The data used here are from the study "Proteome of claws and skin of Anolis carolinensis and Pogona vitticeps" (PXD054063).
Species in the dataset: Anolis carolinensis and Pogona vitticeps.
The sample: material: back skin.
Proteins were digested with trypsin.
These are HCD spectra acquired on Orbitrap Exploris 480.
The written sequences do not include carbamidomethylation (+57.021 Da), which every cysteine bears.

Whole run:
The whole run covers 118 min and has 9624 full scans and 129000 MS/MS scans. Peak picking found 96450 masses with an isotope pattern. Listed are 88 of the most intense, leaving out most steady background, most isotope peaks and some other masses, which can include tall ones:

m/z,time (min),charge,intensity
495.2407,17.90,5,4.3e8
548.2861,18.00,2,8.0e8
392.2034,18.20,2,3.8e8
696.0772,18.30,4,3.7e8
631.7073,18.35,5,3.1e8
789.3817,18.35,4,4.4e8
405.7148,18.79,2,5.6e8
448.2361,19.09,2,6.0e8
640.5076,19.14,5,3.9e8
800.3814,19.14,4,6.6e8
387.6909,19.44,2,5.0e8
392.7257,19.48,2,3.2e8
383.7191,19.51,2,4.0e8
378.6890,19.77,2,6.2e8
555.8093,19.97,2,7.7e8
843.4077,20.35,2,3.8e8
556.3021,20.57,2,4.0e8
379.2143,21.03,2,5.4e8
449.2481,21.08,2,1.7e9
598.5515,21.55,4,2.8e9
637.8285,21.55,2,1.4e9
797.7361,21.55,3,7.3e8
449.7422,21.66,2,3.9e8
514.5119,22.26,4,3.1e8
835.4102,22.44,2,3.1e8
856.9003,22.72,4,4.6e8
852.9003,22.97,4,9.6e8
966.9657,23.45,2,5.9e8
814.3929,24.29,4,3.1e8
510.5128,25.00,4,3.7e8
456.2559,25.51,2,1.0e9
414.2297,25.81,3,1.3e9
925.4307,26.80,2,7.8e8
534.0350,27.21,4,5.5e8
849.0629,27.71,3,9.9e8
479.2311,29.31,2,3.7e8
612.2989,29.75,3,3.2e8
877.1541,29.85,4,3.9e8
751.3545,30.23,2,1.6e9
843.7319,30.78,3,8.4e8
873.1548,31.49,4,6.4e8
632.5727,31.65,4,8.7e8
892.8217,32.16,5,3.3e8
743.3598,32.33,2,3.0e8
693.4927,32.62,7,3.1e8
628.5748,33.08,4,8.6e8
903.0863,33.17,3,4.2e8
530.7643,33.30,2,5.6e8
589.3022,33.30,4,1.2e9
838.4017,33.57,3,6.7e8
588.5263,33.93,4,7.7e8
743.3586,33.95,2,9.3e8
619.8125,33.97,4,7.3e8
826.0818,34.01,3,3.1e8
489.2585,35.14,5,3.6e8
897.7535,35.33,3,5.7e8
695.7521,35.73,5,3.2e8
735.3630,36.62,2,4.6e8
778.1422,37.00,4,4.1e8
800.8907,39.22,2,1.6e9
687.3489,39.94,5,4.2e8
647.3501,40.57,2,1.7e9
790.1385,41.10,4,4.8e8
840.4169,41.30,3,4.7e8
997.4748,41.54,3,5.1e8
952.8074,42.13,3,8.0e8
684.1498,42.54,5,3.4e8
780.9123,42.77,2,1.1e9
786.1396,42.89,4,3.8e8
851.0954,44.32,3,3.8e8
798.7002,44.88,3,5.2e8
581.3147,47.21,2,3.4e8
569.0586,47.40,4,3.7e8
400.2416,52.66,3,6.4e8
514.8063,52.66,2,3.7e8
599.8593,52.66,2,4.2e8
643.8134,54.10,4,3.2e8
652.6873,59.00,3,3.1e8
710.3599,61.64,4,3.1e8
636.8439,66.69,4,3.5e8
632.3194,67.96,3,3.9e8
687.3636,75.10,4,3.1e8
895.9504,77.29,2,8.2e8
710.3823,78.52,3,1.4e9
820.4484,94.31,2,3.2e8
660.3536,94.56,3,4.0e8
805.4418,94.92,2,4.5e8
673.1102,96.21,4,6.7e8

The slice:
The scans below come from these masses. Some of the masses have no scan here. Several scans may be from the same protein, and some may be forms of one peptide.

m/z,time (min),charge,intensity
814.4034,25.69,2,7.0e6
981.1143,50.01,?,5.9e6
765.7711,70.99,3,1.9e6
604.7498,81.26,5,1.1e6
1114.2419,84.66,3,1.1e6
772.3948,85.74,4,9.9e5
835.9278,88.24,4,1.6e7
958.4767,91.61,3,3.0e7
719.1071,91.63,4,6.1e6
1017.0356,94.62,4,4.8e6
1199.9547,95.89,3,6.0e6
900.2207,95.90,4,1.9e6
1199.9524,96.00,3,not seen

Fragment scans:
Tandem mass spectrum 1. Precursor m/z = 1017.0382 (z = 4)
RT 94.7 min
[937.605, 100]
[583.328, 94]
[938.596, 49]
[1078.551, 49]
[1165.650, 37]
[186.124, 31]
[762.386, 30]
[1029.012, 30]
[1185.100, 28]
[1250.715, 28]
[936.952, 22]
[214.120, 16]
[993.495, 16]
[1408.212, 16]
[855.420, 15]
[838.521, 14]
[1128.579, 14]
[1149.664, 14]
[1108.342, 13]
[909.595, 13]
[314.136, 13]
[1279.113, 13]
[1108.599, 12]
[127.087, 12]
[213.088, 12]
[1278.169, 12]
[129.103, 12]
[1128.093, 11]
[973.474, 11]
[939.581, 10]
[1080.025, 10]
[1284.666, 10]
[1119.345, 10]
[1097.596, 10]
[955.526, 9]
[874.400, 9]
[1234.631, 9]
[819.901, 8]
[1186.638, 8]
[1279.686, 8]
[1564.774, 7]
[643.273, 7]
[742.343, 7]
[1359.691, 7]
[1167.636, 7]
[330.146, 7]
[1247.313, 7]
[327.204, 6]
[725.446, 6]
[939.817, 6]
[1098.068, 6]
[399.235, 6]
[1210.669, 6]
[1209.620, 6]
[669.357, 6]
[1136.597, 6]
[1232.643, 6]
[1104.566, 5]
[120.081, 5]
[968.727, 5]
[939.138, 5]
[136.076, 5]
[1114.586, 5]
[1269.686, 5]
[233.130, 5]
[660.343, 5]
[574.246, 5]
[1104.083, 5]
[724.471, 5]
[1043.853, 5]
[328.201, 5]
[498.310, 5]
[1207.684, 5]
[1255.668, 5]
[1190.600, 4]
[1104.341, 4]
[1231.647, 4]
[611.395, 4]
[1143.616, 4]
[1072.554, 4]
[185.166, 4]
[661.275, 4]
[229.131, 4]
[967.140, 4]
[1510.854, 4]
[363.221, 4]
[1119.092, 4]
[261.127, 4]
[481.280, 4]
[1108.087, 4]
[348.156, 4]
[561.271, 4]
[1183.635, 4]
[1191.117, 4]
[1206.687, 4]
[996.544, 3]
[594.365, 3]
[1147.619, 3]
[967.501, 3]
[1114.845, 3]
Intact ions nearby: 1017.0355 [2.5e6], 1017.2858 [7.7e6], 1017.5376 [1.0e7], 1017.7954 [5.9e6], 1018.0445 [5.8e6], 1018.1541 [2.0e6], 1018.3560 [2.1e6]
Explained peaks: {"imm. Y": 136.076, "a2": 186.124, "PD internal": 213.088, "b2": 214.120, "PY-CO internal": 233.130, "PY internal": 261.127, "PDT internal": 314.136, "b3": 327.204, "PYS-H2O internal": 330.146, "PYS internal": 348.156, "b6++": 363.221, "LER internal": 399.235, "ERLV internal": 498.310, "PYSVN internal": 561.271, "y11++": 583.328, "y13-H2O++": 660.343, "y13++": 669.357, "y15++": 762.386, "y16++": 819.901, "b7": 838.521, "y17++": 855.420, "y18++": 936.952, "y27+++": 939.138, "b17++": 955.526, "y19++": 993.495, "b18-NH3++": 996.544, "y20++": 1029.012, "y21++": 1078.551, "y22++": 1128.093, "b10": 1149.664, "y11": 1165.650, "y23++": 1185.100, "y24++": 1234.631, "b11": 1250.715, "y36+++": 1284.666, "y26++": 1359.691, "y27++": 1408.212, "y30++": 1564.774}
Proposed sequence: NVLLERLVPDTPYSVNVVALYADGEGDPSPGQGRTLPR 99%
Source protein: Collagen alpha-1(XII) chain isoform X1 (COL12A1, A0ABM5GDJ7)

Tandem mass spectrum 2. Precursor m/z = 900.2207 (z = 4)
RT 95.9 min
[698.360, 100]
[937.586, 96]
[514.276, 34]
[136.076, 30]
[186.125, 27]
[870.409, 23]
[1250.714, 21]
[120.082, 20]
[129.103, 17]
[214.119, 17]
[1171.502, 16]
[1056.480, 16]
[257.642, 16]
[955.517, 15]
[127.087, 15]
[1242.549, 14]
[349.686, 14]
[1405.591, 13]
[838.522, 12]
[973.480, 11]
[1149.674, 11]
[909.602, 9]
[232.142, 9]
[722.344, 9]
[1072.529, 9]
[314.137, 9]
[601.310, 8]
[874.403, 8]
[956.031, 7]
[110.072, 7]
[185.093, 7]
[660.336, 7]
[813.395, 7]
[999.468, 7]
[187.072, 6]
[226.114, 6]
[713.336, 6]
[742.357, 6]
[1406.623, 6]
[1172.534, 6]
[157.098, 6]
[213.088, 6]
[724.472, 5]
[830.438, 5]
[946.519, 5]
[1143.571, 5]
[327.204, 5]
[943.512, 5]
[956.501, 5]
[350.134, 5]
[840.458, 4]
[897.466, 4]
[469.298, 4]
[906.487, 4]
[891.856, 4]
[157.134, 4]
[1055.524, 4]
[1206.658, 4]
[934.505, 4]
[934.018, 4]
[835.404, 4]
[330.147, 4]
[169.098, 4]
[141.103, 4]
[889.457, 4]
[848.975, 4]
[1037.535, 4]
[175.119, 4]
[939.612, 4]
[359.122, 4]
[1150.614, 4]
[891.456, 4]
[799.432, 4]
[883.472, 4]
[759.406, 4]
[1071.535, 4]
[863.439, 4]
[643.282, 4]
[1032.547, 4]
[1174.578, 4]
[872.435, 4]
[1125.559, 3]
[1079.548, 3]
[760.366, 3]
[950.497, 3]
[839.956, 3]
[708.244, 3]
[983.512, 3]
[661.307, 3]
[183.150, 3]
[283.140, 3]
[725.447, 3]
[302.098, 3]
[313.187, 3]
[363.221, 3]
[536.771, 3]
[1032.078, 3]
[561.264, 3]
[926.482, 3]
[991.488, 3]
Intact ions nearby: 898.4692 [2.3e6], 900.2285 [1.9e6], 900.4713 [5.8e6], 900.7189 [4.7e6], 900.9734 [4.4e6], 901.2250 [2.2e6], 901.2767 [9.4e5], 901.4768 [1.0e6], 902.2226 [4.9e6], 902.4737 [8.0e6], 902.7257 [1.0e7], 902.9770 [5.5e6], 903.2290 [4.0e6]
Relative to scan 1, this peptide measures about 467.27 Da lighter. Shared peaks include scan 1's b2, b3, b6++, b7, b10, b11 and b17++. Moved by the same mass, divided by the ion's charge: scan 1's y11++ to 349.686 (y7++ here), y27++ to 1174.578 (y23++ here).
Explained peaks: {"imm. Y": 136.076, "PS-CO internal": 157.098, "y1": 175.119, "PS internal": 185.093, "a2": 186.125, "AD internal": 187.072, "PD internal": 213.088, "b2": 214.119, "y2": 232.142, "y5++": 257.642, "PGQ internal": 283.140, "DGE internal": 302.098, "VNV internal": 313.187, "PDT internal": 314.137, "b3": 327.204, "y7++": 349.686, "YAD internal": 350.134, "DGEG internal": 359.122, "b6++": 363.221, "b8++": 469.298, "y5": 514.276, "y6": 601.310, "PYSVNV internal": 660.336, "y7": 698.360, "b6": 725.447, "b14++": 799.432, "y8": 813.395, "b7": 838.522, "b15-H2O++": 839.956, "b15-NH3++": 840.458, "b15++": 848.975, "y9": 870.409, "b16-NH3++": 897.466, "b8": 937.586, "b17-H2O++": 946.519, "b17++": 955.517, "y10": 999.468, "b19-NH3++": 1032.078, "y11": 1056.480, "b10": 1149.674, "y12": 1171.502, "y23++": 1174.578, "y13": 1242.549, "b11": 1250.714, "y14": 1405.591}
Proposed sequence: NVLLERLVPDTPYSVNVVALYADGEGDPSPGQGR 90%
Source protein: Collagen alpha-1(XII) chain isoform X1 (COL12A1, A0ABM5GDJ7)

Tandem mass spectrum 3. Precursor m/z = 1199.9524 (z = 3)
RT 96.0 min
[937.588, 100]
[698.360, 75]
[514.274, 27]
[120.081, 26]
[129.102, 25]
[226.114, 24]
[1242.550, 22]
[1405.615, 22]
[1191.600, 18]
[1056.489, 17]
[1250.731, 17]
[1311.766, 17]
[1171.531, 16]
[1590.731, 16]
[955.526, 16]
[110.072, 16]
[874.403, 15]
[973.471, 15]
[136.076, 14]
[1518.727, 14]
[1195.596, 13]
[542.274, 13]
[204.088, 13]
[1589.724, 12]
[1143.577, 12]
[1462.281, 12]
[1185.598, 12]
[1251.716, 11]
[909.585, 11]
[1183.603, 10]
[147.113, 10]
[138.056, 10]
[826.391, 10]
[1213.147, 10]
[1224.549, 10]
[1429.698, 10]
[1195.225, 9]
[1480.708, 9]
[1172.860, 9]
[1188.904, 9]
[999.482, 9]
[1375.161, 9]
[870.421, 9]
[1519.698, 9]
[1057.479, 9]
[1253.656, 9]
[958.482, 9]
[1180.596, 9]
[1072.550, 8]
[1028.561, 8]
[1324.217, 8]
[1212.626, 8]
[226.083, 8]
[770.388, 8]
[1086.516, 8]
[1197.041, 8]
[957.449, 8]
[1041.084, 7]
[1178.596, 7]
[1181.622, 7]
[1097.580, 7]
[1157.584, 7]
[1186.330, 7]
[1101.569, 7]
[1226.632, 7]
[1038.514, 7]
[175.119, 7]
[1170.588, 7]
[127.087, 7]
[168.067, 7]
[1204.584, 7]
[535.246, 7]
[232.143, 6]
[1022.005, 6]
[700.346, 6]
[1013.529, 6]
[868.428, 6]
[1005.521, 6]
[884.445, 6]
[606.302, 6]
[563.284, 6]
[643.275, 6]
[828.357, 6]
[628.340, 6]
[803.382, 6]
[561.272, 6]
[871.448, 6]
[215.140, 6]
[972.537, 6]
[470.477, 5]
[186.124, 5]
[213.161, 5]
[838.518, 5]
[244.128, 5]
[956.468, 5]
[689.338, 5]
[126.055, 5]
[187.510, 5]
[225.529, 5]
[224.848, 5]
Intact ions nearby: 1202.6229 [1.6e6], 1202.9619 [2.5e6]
Same neutral mass as scan 2, at another charge and at about the same time. The peaks in common include scan 2's y1, y2, y5, y7, y9, y11, y13 and y14.
Explained peaks: {"imm. Y": 136.076, "y1": 175.119, "a2": 186.124, "y2": 232.143, "y5": 514.274, "PYSVN internal": 561.272, "y7": 698.360, "b7": 838.518, "y9": 870.421, "b8": 937.588, "b17++": 955.526, "y11": 1056.489, "y13": 1242.550, "b11": 1250.731, "y14": 1405.615, "y16": 1589.724, "y16 isotope": 1590.731}
Proposed sequence: NVLLERLVPDTPYSVNVVALYADGEGDPSPGQGR 90%
Source protein: Collagen alpha-1(XII) chain isoform X1 (COL12A1, A0ABM5GDJ7)

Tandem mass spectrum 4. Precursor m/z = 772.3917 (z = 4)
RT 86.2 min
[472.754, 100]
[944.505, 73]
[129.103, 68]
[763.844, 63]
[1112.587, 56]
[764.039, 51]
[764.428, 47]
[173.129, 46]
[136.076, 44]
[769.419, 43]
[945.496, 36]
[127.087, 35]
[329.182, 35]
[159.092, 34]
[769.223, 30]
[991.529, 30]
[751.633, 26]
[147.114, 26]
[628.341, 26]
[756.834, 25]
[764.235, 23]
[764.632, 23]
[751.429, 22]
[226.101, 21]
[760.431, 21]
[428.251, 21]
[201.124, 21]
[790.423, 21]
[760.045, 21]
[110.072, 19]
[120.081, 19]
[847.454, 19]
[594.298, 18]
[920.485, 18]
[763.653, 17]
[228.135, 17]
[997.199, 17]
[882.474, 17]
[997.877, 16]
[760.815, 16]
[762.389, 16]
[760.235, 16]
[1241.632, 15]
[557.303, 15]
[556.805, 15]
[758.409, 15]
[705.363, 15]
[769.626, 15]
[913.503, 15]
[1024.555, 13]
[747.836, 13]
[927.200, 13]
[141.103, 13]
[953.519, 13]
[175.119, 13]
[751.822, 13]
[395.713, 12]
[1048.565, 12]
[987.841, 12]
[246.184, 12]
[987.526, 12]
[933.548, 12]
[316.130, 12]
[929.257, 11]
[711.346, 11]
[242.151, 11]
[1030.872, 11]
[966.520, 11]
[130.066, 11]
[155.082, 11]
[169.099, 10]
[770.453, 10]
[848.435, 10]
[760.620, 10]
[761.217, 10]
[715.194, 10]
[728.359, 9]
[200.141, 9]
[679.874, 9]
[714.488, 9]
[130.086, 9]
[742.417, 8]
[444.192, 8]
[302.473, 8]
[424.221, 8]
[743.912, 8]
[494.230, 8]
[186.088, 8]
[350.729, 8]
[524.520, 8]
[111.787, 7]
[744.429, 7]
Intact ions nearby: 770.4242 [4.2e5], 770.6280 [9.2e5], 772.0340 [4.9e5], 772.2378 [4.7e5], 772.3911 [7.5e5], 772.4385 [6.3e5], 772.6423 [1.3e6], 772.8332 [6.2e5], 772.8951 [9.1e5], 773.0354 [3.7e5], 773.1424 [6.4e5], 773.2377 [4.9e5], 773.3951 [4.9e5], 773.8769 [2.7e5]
Explained peaks: {"imm. Y": 136.076, "imm. W": 159.092, "a2": 173.129, "y1": 175.119, "b2": 201.124, "b3": 329.182, "y6++": 395.713, "y7++": 424.221, "b4": 428.251, "QWE internal": 444.192, "y8++": 472.754, "y10++": 556.805, "y10++ isotope": 557.303, "y4": 594.298, "b6": 705.363, "y6": 790.423, "y7": 847.454, "y8": 944.505, "y10": 1112.587, "y11": 1241.632}
Proposed sequence: SIQVYNPTTNSLNVQWEPAPGPVQQYR 90%
Source protein: Collagen alpha-1(XII) chain isoform X1 (COL12A1, A0ABM5GDJ7)

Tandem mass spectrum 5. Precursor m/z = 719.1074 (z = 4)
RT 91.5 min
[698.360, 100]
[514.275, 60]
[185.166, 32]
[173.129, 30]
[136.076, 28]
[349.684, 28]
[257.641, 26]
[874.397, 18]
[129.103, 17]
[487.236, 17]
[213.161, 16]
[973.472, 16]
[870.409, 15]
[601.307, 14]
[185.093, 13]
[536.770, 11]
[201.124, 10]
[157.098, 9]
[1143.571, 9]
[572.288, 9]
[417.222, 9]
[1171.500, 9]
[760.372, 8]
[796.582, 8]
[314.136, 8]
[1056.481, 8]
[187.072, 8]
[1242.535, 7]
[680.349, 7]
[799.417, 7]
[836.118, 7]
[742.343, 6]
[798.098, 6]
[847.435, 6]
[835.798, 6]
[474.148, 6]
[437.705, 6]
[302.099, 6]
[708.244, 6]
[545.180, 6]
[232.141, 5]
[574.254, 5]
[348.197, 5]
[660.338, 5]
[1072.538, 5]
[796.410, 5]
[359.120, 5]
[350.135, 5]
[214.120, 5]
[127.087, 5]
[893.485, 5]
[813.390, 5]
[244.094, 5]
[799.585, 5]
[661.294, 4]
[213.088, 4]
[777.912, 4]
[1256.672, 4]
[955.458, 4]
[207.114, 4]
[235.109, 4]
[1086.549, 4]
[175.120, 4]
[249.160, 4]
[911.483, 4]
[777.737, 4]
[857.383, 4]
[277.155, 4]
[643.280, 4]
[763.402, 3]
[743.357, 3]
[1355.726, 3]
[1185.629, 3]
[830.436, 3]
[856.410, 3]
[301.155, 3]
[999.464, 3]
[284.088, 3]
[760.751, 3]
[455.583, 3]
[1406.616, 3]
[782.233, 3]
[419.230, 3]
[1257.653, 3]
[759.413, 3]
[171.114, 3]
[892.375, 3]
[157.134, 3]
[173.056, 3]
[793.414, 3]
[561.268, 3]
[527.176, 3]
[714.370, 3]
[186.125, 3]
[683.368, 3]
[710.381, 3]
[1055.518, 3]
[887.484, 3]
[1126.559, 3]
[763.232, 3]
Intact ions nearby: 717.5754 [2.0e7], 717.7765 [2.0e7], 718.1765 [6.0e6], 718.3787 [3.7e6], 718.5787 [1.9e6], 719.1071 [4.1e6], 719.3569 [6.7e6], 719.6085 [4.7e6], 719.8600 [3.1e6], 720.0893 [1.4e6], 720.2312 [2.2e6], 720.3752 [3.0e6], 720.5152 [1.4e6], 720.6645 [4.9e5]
Against scan 3, this peptide measures about 724.43 Da lighter. Recurring here: that scan's y1, y2, y5, y7, y9, y11 and y13.
Explained peaks: {"imm. Y": 136.076, "PS-CO internal": 157.098, "VA internal": 171.114, "DG internal": 173.056, "y1": 175.120, "PS internal": 185.093, "a2": 185.166, "VN-CO internal": 186.125, "AD internal": 187.072, "YA-CO internal": 207.114, "PD internal": 213.088, "b2": 213.161, "VN internal": 214.120, "y2": 232.141, "YA internal": 235.109, "ADG internal": 244.094, "LY-CO internal": 249.160, "y5++": 257.641, "LY internal": 277.155, "DGE-H2O internal": 284.088, "y6++": 301.155, "DGE internal": 302.099, "PDT internal": 314.136, "y7++": 349.684, "YAD internal": 350.135, "DGEG internal": 359.120, "y4": 417.222, "ALYA internal": 419.230, "y5": 514.275, "PYSVN internal": 561.268, "PDTPY internal": 574.254, "y6": 601.307, "PYSVNV internal": 660.338, "y7-H2O": 680.349, "y7": 698.360, "y8": 813.390, "y9": 870.409, "y11": 1056.481, "b10": 1086.549, "y12": 1171.500, "b11": 1185.629, "y13": 1242.535, "b13": 1355.726}
Proposed sequence: LVPDTPYSVNVVALYADGEGDPSPGQGR 99%
Source protein: Collagen alpha-1(XII) chain isoform X1 (COL12A1, A0ABM5GDJ7)

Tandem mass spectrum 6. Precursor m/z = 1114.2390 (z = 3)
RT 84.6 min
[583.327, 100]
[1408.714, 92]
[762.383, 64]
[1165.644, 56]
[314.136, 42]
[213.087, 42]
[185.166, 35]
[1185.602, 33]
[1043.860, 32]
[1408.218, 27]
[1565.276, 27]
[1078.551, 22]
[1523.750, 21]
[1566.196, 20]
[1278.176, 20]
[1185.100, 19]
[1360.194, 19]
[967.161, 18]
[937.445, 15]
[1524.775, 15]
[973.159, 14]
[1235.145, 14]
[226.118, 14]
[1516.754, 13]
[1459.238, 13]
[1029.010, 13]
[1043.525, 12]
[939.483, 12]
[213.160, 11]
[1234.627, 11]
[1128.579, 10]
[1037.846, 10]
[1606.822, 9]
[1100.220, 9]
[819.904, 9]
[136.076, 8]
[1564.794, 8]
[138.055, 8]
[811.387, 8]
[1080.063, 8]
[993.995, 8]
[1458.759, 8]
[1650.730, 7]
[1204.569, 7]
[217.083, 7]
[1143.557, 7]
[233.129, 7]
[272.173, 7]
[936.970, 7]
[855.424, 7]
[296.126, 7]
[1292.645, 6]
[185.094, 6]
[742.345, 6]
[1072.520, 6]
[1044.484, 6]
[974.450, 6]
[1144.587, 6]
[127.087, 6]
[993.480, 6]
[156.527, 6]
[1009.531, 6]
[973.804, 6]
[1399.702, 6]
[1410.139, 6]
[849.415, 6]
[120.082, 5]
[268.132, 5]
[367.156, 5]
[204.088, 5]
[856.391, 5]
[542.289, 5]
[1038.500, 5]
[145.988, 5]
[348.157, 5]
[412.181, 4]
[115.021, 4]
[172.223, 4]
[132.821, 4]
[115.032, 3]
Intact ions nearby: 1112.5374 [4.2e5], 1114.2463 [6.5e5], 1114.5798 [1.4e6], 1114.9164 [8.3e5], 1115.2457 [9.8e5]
Against scan 5, this peptide measures about 467.29 Da heavier. Shared peaks include that scan's b2. Shifted by that mass, divided by the ion's charge: scan 5's y7 to 1165.644 (y11 here), y7++ to 583.327 (y11++ here), y11 to 1523.750 (y15 here).
Explained peaks: {"imm. Y": 136.076, "PS internal": 185.094, "a2": 185.166, "PD internal": 213.087, "b2": 213.160, "DT internal": 217.083, "y2": 272.173, "PDT-H2O internal": 296.126, "PDT internal": 314.136, "PYS internal": 348.157, "y11++": 583.327, "y15++": 762.383, "y16-NH3++": 811.387, "y16++": 819.904, "y17++": 855.424, "y19++": 993.480, "y20++": 1029.010, "y21++": 1078.551, "y11": 1165.644, "y23++": 1185.100, "b11": 1185.602, "y24++": 1234.627, "y27-NH3++": 1399.702, "y27++": 1408.218, "y15": 1523.750, "y30++": 1564.794}
Proposed sequence: LVPDTPYSVNVVALYADGEGDPSPGQGRTLPR 90%
Source protein: Collagen alpha-1(XII) chain isoform X1 (COL12A1, A0ABM5GDJ7)

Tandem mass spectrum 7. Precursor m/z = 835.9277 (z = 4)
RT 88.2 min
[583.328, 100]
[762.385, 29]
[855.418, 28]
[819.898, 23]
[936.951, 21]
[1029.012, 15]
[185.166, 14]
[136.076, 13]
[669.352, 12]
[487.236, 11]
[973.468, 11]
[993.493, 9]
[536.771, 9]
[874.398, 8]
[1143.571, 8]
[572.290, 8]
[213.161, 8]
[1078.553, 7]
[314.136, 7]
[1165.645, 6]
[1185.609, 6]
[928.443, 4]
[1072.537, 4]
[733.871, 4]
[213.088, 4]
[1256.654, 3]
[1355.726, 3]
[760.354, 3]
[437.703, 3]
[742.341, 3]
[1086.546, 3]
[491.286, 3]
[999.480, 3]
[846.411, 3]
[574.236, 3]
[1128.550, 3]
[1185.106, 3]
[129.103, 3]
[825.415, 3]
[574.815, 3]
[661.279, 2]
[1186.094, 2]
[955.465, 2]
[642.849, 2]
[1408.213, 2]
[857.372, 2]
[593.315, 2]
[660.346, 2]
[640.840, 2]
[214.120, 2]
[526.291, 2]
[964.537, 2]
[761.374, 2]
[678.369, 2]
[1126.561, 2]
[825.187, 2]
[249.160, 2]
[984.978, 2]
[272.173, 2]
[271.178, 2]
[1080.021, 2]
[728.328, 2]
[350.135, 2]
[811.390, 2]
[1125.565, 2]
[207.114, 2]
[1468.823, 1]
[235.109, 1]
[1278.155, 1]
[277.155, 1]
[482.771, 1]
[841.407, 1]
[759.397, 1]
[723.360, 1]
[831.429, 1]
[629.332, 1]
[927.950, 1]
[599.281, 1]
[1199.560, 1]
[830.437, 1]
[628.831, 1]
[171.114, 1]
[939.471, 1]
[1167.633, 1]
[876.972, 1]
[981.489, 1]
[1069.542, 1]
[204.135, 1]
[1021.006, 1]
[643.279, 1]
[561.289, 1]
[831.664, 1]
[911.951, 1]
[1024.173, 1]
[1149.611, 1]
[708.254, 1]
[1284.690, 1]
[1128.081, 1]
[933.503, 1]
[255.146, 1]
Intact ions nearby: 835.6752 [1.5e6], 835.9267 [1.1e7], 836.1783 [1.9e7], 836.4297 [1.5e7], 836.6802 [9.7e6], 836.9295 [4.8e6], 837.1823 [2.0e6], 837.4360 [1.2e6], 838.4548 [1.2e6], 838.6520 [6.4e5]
The same neutral mass as scan 6, in a different charge state, but 4 min later. Recurring here: scan 6's y15++, y16++, y17++, y19++, y20++, y21++, y23++ and y27++.
Explained peaks: {"imm. Y": 136.076, "VA internal": 171.114, "a2": 185.166, "YA-CO internal": 207.114, "PD internal": 213.088, "b2": 213.161, "VN internal": 214.120, "YA internal": 235.109, "LY-CO internal": 249.160, "y2-NH3": 255.146, "y2": 272.173, "LY internal": 277.155, "PDT internal": 314.136, "YAD internal": 350.135, "y9-NH3++": 482.771, "y9++": 491.286, "b5": 526.291, "y11-NH3++": 574.815, "y11++": 583.328, "y12++": 640.840, "y13-H2O++": 660.346, "y13++": 669.352, "y14++": 733.871, "y15++": 762.385, "y16-NH3++": 811.390, "y16++": 819.898, "parent-H2O++++": 831.429, "y17-H2O++": 846.411, "y17++": 855.418, "y18-H2O++": 927.950, "y18-NH3++": 928.443, "y18++": 936.951, "y9-NH3": 964.537, "y19-NH3++": 984.978, "y19++": 993.493, "y20++": 1029.012, "y21-H2O++": 1069.542, "y21++": 1078.553, "b10": 1086.546, "y22++": 1128.081, "y11": 1165.645, "y23++": 1185.106, "y23++ isotope": 1185.609, "y25++": 1278.155, "b12": 1284.690, "b13": 1355.726, "y27++": 1408.213, "b14": 1468.823}
Proposed sequence: LVPDTPYSVNVVALYADGEGDPSPGQGRTLPR 99%
Source protein: Collagen alpha-1(XII) chain isoform X1 (COL12A1, A0ABM5GDJ7)

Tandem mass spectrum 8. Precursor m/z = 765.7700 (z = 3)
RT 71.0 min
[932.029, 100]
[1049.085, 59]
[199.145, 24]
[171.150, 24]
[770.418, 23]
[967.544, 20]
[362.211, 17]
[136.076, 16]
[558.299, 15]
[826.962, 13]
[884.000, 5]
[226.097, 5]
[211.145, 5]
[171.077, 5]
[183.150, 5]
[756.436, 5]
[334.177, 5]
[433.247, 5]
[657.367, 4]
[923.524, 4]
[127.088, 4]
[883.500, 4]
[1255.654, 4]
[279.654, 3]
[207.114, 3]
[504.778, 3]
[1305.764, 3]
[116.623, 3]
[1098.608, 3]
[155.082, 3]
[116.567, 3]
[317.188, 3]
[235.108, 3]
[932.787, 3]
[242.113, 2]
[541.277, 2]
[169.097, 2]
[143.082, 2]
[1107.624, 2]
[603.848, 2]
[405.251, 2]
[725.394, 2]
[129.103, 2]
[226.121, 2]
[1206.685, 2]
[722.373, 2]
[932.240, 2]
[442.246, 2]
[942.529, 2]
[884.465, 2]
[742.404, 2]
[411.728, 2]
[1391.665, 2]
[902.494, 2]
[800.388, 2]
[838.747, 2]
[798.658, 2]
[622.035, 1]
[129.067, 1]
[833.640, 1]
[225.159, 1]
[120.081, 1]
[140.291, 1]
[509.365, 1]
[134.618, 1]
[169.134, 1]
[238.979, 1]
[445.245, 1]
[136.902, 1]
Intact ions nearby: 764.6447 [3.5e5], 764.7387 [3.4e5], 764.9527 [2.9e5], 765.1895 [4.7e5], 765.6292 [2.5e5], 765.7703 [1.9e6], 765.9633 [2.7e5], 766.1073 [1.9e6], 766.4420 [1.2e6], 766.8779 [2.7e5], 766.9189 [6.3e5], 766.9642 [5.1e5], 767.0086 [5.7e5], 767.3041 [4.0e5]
Explained peaks: {"GA internal": 129.067, "imm. Y": 136.076, "AP internal": 169.097, "a2": 171.150, "PL-CO internal": 183.150, "b2": 199.145, "YA-CO internal": 207.114, "PL internal": 211.145, "YA internal": 235.108, "y5++": 279.654, "VYA internal": 334.177, "b3": 362.211, "a4": 405.251, "b4": 433.247, "YAPL internal": 445.245, "y5-NH3": 541.277, "y5": 558.299, "b12-H2O++": 603.848, "y6": 657.367, "y7": 756.436, "b15++": 770.418, "y16++": 826.962, "y17++": 883.500, "y17++ isotope": 884.000, "y18-NH3++": 923.524, "y18++": 932.029, "y9": 942.529, "y19++": 967.544, "y20++": 1049.085, "y21++": 1098.608, "b12-H2O": 1206.685, "y12": 1255.654}
Proposed sequence: VVYAPLIGARPSESVVVPANTR 99%
Source protein: Collagen alpha-1(XII) chain isoform X1 (COL12A1, A0ABM5GDJ7)

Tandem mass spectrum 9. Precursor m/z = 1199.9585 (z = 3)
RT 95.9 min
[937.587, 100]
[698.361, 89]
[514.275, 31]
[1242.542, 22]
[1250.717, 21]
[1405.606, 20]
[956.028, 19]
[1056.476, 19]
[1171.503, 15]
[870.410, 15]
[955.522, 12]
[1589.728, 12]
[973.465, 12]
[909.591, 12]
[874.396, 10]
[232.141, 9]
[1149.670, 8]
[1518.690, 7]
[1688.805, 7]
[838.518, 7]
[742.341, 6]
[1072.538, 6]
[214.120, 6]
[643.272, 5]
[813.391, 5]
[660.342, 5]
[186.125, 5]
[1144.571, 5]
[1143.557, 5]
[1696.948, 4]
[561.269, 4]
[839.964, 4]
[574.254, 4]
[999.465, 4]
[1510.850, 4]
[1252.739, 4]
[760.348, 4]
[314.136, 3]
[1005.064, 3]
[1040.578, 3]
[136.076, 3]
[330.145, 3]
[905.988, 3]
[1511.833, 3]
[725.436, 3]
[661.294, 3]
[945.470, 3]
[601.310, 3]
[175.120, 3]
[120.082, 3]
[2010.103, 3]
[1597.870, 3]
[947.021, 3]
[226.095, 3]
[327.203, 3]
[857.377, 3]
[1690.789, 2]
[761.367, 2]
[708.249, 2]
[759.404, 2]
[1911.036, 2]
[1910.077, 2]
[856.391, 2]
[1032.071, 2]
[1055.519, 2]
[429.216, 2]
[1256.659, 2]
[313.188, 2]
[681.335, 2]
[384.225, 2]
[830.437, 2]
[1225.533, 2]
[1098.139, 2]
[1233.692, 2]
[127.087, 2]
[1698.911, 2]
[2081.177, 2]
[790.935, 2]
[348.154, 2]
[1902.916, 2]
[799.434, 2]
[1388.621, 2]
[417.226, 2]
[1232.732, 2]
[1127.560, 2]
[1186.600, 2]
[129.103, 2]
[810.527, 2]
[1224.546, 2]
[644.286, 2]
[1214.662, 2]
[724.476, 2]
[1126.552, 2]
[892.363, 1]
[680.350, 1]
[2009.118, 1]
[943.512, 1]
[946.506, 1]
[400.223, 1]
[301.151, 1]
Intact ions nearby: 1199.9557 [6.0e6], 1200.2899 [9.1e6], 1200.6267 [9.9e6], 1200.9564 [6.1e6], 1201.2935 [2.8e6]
The same neutral mass as scan 2, in a different charge state and at about the same time. The peaks in common include scan 2's y7, y8, y9, y10, y11, y12, y13 and y14.
Explained peaks: {"imm. Y": 136.076, "y1": 175.120, "a2": 186.125, "b2": 214.120, "y2": 232.141, "SVN internal": 301.151, "VNV internal": 313.188, "PDT internal": 314.136, "b3": 327.203, "NVVA internal": 384.225, "SVNV internal": 400.223, "y4": 417.226, "y5": 514.275, "PYSVN internal": 561.269, "PDTPY internal": 574.254, "y6": 601.310, "PYSVNV internal": 660.342, "y7-H2O": 680.350, "y7-NH3": 681.335, "y7": 698.361, "b6": 725.436, "b14++": 799.434, "a7": 810.527, "y8": 813.391, "b7": 838.518, "b15-H2O++": 839.964, "y9": 870.410, "b16++": 905.988, "a8": 909.591, "b8": 937.587, "b17-NH3++": 947.021, "b17++": 955.522, "b17++ isotope": 956.028, "y10": 999.465, "b18++": 1005.064, "b19-NH3++": 1032.071, "b19++": 1040.578, "y11": 1056.476, "b10": 1149.670, "y12": 1171.503, "b11-NH3": 1233.692, "y13": 1242.542, "b11": 1250.717, "y14": 1405.606, "b13": 1510.850, "y15": 1518.690, "y16": 1589.728, "b14": 1597.870, "y17": 1688.805, "b15": 1696.948, "b18": 2009.118}
Proposed sequence: NVLLERLVPDTPYSVNVVALYADGEGDPSPGQGR 90%
Source protein: Collagen alpha-1(XII) chain isoform X1 (COL12A1, A0ABM5GDJ7)

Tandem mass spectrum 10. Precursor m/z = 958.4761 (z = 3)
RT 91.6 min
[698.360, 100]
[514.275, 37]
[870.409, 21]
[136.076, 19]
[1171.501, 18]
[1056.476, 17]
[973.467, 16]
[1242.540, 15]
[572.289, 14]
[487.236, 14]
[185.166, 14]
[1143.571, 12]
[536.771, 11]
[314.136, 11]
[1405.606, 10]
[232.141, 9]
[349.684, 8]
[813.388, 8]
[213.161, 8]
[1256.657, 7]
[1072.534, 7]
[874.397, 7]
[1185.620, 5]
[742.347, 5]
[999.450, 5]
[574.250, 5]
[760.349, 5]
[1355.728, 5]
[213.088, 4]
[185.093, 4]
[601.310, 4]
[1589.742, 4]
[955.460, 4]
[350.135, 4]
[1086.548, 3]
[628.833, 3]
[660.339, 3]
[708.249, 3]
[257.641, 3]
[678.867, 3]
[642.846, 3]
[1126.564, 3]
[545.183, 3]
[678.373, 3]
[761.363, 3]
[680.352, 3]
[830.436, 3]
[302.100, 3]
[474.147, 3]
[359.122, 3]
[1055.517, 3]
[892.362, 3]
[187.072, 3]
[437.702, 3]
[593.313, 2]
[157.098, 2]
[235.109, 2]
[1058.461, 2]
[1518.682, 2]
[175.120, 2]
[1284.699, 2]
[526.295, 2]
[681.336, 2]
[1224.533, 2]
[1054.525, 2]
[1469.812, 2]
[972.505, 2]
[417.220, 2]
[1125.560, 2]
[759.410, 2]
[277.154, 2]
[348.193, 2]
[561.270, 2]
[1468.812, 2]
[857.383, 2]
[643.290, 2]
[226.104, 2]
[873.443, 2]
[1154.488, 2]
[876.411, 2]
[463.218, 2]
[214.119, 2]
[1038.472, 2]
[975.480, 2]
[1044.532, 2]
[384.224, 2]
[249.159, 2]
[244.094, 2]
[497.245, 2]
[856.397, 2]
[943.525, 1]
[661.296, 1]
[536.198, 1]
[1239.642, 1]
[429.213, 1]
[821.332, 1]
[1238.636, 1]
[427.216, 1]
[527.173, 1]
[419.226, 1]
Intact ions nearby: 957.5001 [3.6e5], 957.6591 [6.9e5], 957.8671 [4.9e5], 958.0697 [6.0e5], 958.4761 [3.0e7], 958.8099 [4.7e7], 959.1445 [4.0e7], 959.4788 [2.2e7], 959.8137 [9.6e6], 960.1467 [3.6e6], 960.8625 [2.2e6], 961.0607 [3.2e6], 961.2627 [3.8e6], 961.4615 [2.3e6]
Same neutral mass as scan 5, at another charge and at about the same time. The peaks in common include that scan's y6, y7, y7++, y8, y9, y11, y12 and y13.
Explained peaks: {"imm. Y": 136.076, "PS-CO internal": 157.098, "y1": 175.120, "PS internal": 185.093, "a2": 185.166, "AD internal": 187.072, "PD internal": 213.088, "b2": 213.161, "VN internal": 214.119, "y2": 232.141, "YA internal": 235.109, "ADG internal": 244.094, "LY-CO internal": 249.159, "y5++": 257.641, "LY internal": 277.154, "DGE internal": 302.100, "PDT internal": 314.136, "ALY internal": 348.193, "y7++": 349.684, "YAD internal": 350.135, "DGEG internal": 359.122, "NVVA internal": 384.224, "y4": 417.220, "LYAD internal": 463.218, "y5-NH3": 497.245, "y5": 514.275, "b5": 526.295, "PYSVN internal": 561.270, "PDTPY internal": 574.250, "y6": 601.310, "PYSVNV internal": 660.339, "y7-H2O": 680.352, "y7-NH3": 681.336, "y7": 698.360, "y8": 813.388, "y9": 870.409, "b8": 873.443, "b9": 972.505, "y10": 999.450, "y11-H2O": 1038.472, "y11": 1056.476, "b10": 1086.548, "y12": 1171.501, "b11": 1185.620, "y13-H2O": 1224.533, "y13": 1242.540, "b12": 1284.699, "b13": 1355.728, "y14": 1405.606, "b14": 1468.812, "b14 isotope": 1469.812, "y15": 1518.682}
Proposed sequence: LVPDTPYSVNVVALYADGEGDPSPGQGR 99%
Source protein: Collagen alpha-1(XII) chain isoform X1 (COL12A1, A0ABM5GDJ7)

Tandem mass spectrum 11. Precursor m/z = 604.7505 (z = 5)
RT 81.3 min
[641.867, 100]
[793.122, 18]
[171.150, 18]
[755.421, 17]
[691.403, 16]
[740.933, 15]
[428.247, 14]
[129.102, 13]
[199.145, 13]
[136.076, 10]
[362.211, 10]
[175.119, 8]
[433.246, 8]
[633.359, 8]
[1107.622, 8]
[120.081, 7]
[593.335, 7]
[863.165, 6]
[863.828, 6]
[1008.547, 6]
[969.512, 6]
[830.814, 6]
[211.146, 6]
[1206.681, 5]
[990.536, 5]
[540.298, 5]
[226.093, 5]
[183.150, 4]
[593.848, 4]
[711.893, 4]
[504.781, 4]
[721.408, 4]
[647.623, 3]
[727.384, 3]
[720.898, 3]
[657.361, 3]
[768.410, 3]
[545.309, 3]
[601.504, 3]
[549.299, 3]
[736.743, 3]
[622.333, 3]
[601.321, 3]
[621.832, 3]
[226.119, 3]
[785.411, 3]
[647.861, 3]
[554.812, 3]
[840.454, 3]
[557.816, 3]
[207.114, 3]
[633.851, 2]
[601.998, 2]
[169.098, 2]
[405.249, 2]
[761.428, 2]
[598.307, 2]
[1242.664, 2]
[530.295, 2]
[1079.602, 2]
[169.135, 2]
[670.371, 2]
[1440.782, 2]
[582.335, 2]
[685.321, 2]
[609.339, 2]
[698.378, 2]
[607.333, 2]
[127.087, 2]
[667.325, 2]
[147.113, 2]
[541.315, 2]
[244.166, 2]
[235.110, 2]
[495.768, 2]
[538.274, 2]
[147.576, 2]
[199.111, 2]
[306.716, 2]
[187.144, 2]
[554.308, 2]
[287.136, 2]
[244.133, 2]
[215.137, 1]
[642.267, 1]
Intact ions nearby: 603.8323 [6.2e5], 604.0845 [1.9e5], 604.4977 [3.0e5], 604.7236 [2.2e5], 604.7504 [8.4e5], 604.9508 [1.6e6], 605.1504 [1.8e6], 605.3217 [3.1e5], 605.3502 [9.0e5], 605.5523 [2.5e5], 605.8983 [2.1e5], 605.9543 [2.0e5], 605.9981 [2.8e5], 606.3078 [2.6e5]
Against scan 8, this peptide measures about 724.43 Da heavier. Recurring here: that scan's b2, b3 and b4. Shifted by that mass, divided by the ion's charge: that scan's y5++ to 641.867 (y11++ here).
Explained peaks: {"imm. Y": 136.076, "AP internal": 169.098, "a2": 171.150, "y1": 175.119, "PL-CO internal": 183.150, "b2": 199.145, "YA-CO internal": 207.114, "PL internal": 211.146, "YA internal": 235.110, "y2-NH3": 287.136, "b3": 362.211, "a4": 405.249, "y11+++": 428.247, "b4": 433.246, "b5": 530.295, "y9-NH3++": 549.299, "y9++": 557.816, "y10++": 593.335, "y11-NH3++": 633.359, "y11++": 641.867, "y12++": 691.403, "b14-H2O++": 711.893, "b14++": 720.898, "y13++": 740.933, "y21+++": 755.421, "b15-H2O++": 761.428, "y22+++": 793.122, "b24+++": 830.814, "y24+++": 863.165, "y18++": 990.536, "b12-H2O": 1206.681, "b14": 1440.782}
Proposed sequence: VVYAPLIGARPSESVVVPANTRNVLLER 99%
Source protein: Collagen alpha-1(XII) chain isoform X1 (COL12A1, A0ABM5GDJ7)

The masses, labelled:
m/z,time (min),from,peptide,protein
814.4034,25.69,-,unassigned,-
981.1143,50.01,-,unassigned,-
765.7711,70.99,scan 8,VVYAPLIGARPSESVVVPANTR,COL12A1
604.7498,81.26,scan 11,VVYAPLIGARPSESVVVPANTRNVLLER,COL12A1
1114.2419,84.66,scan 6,LVPDTPYSVNVVALYADGEGDPSPGQGRTLPR,COL12A1
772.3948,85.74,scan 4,SIQVYNPTTNSLNVQWEPAPGPVQQYR,COL12A1
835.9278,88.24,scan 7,LVPDTPYSVNVVALYADGEGDPSPGQGRTLPR,COL12A1
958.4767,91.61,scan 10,LVPDTPYSVNVVALYADGEGDPSPGQGR,COL12A1
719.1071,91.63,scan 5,LVPDTPYSVNVVALYADGEGDPSPGQGR,COL12A1
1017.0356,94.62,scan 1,NVLLERLVPDTPYSVNVVALYADGEGDPSPGQGRTLPR,COL12A1
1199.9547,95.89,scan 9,NVLLERLVPDTPYSVNVVALYADGEGDPSPGQGR,COL12A1
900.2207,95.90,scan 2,NVLLERLVPDTPYSVNVVALYADGEGDPSPGQGR,COL12A1
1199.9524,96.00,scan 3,NVLLERLVPDTPYSVNVVALYADGEGDPSPGQGR,COL12A1

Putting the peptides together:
- Scans 1, 2, 3, 4, 5, 6, 7, 8, 9, 10 and 11: 7 peptides of Collagen alpha-1(XII) chain isoform X1 (COL12A1, A0ABM5GDJ7). These scans cover residues 1943-2029 of its 3124 residues.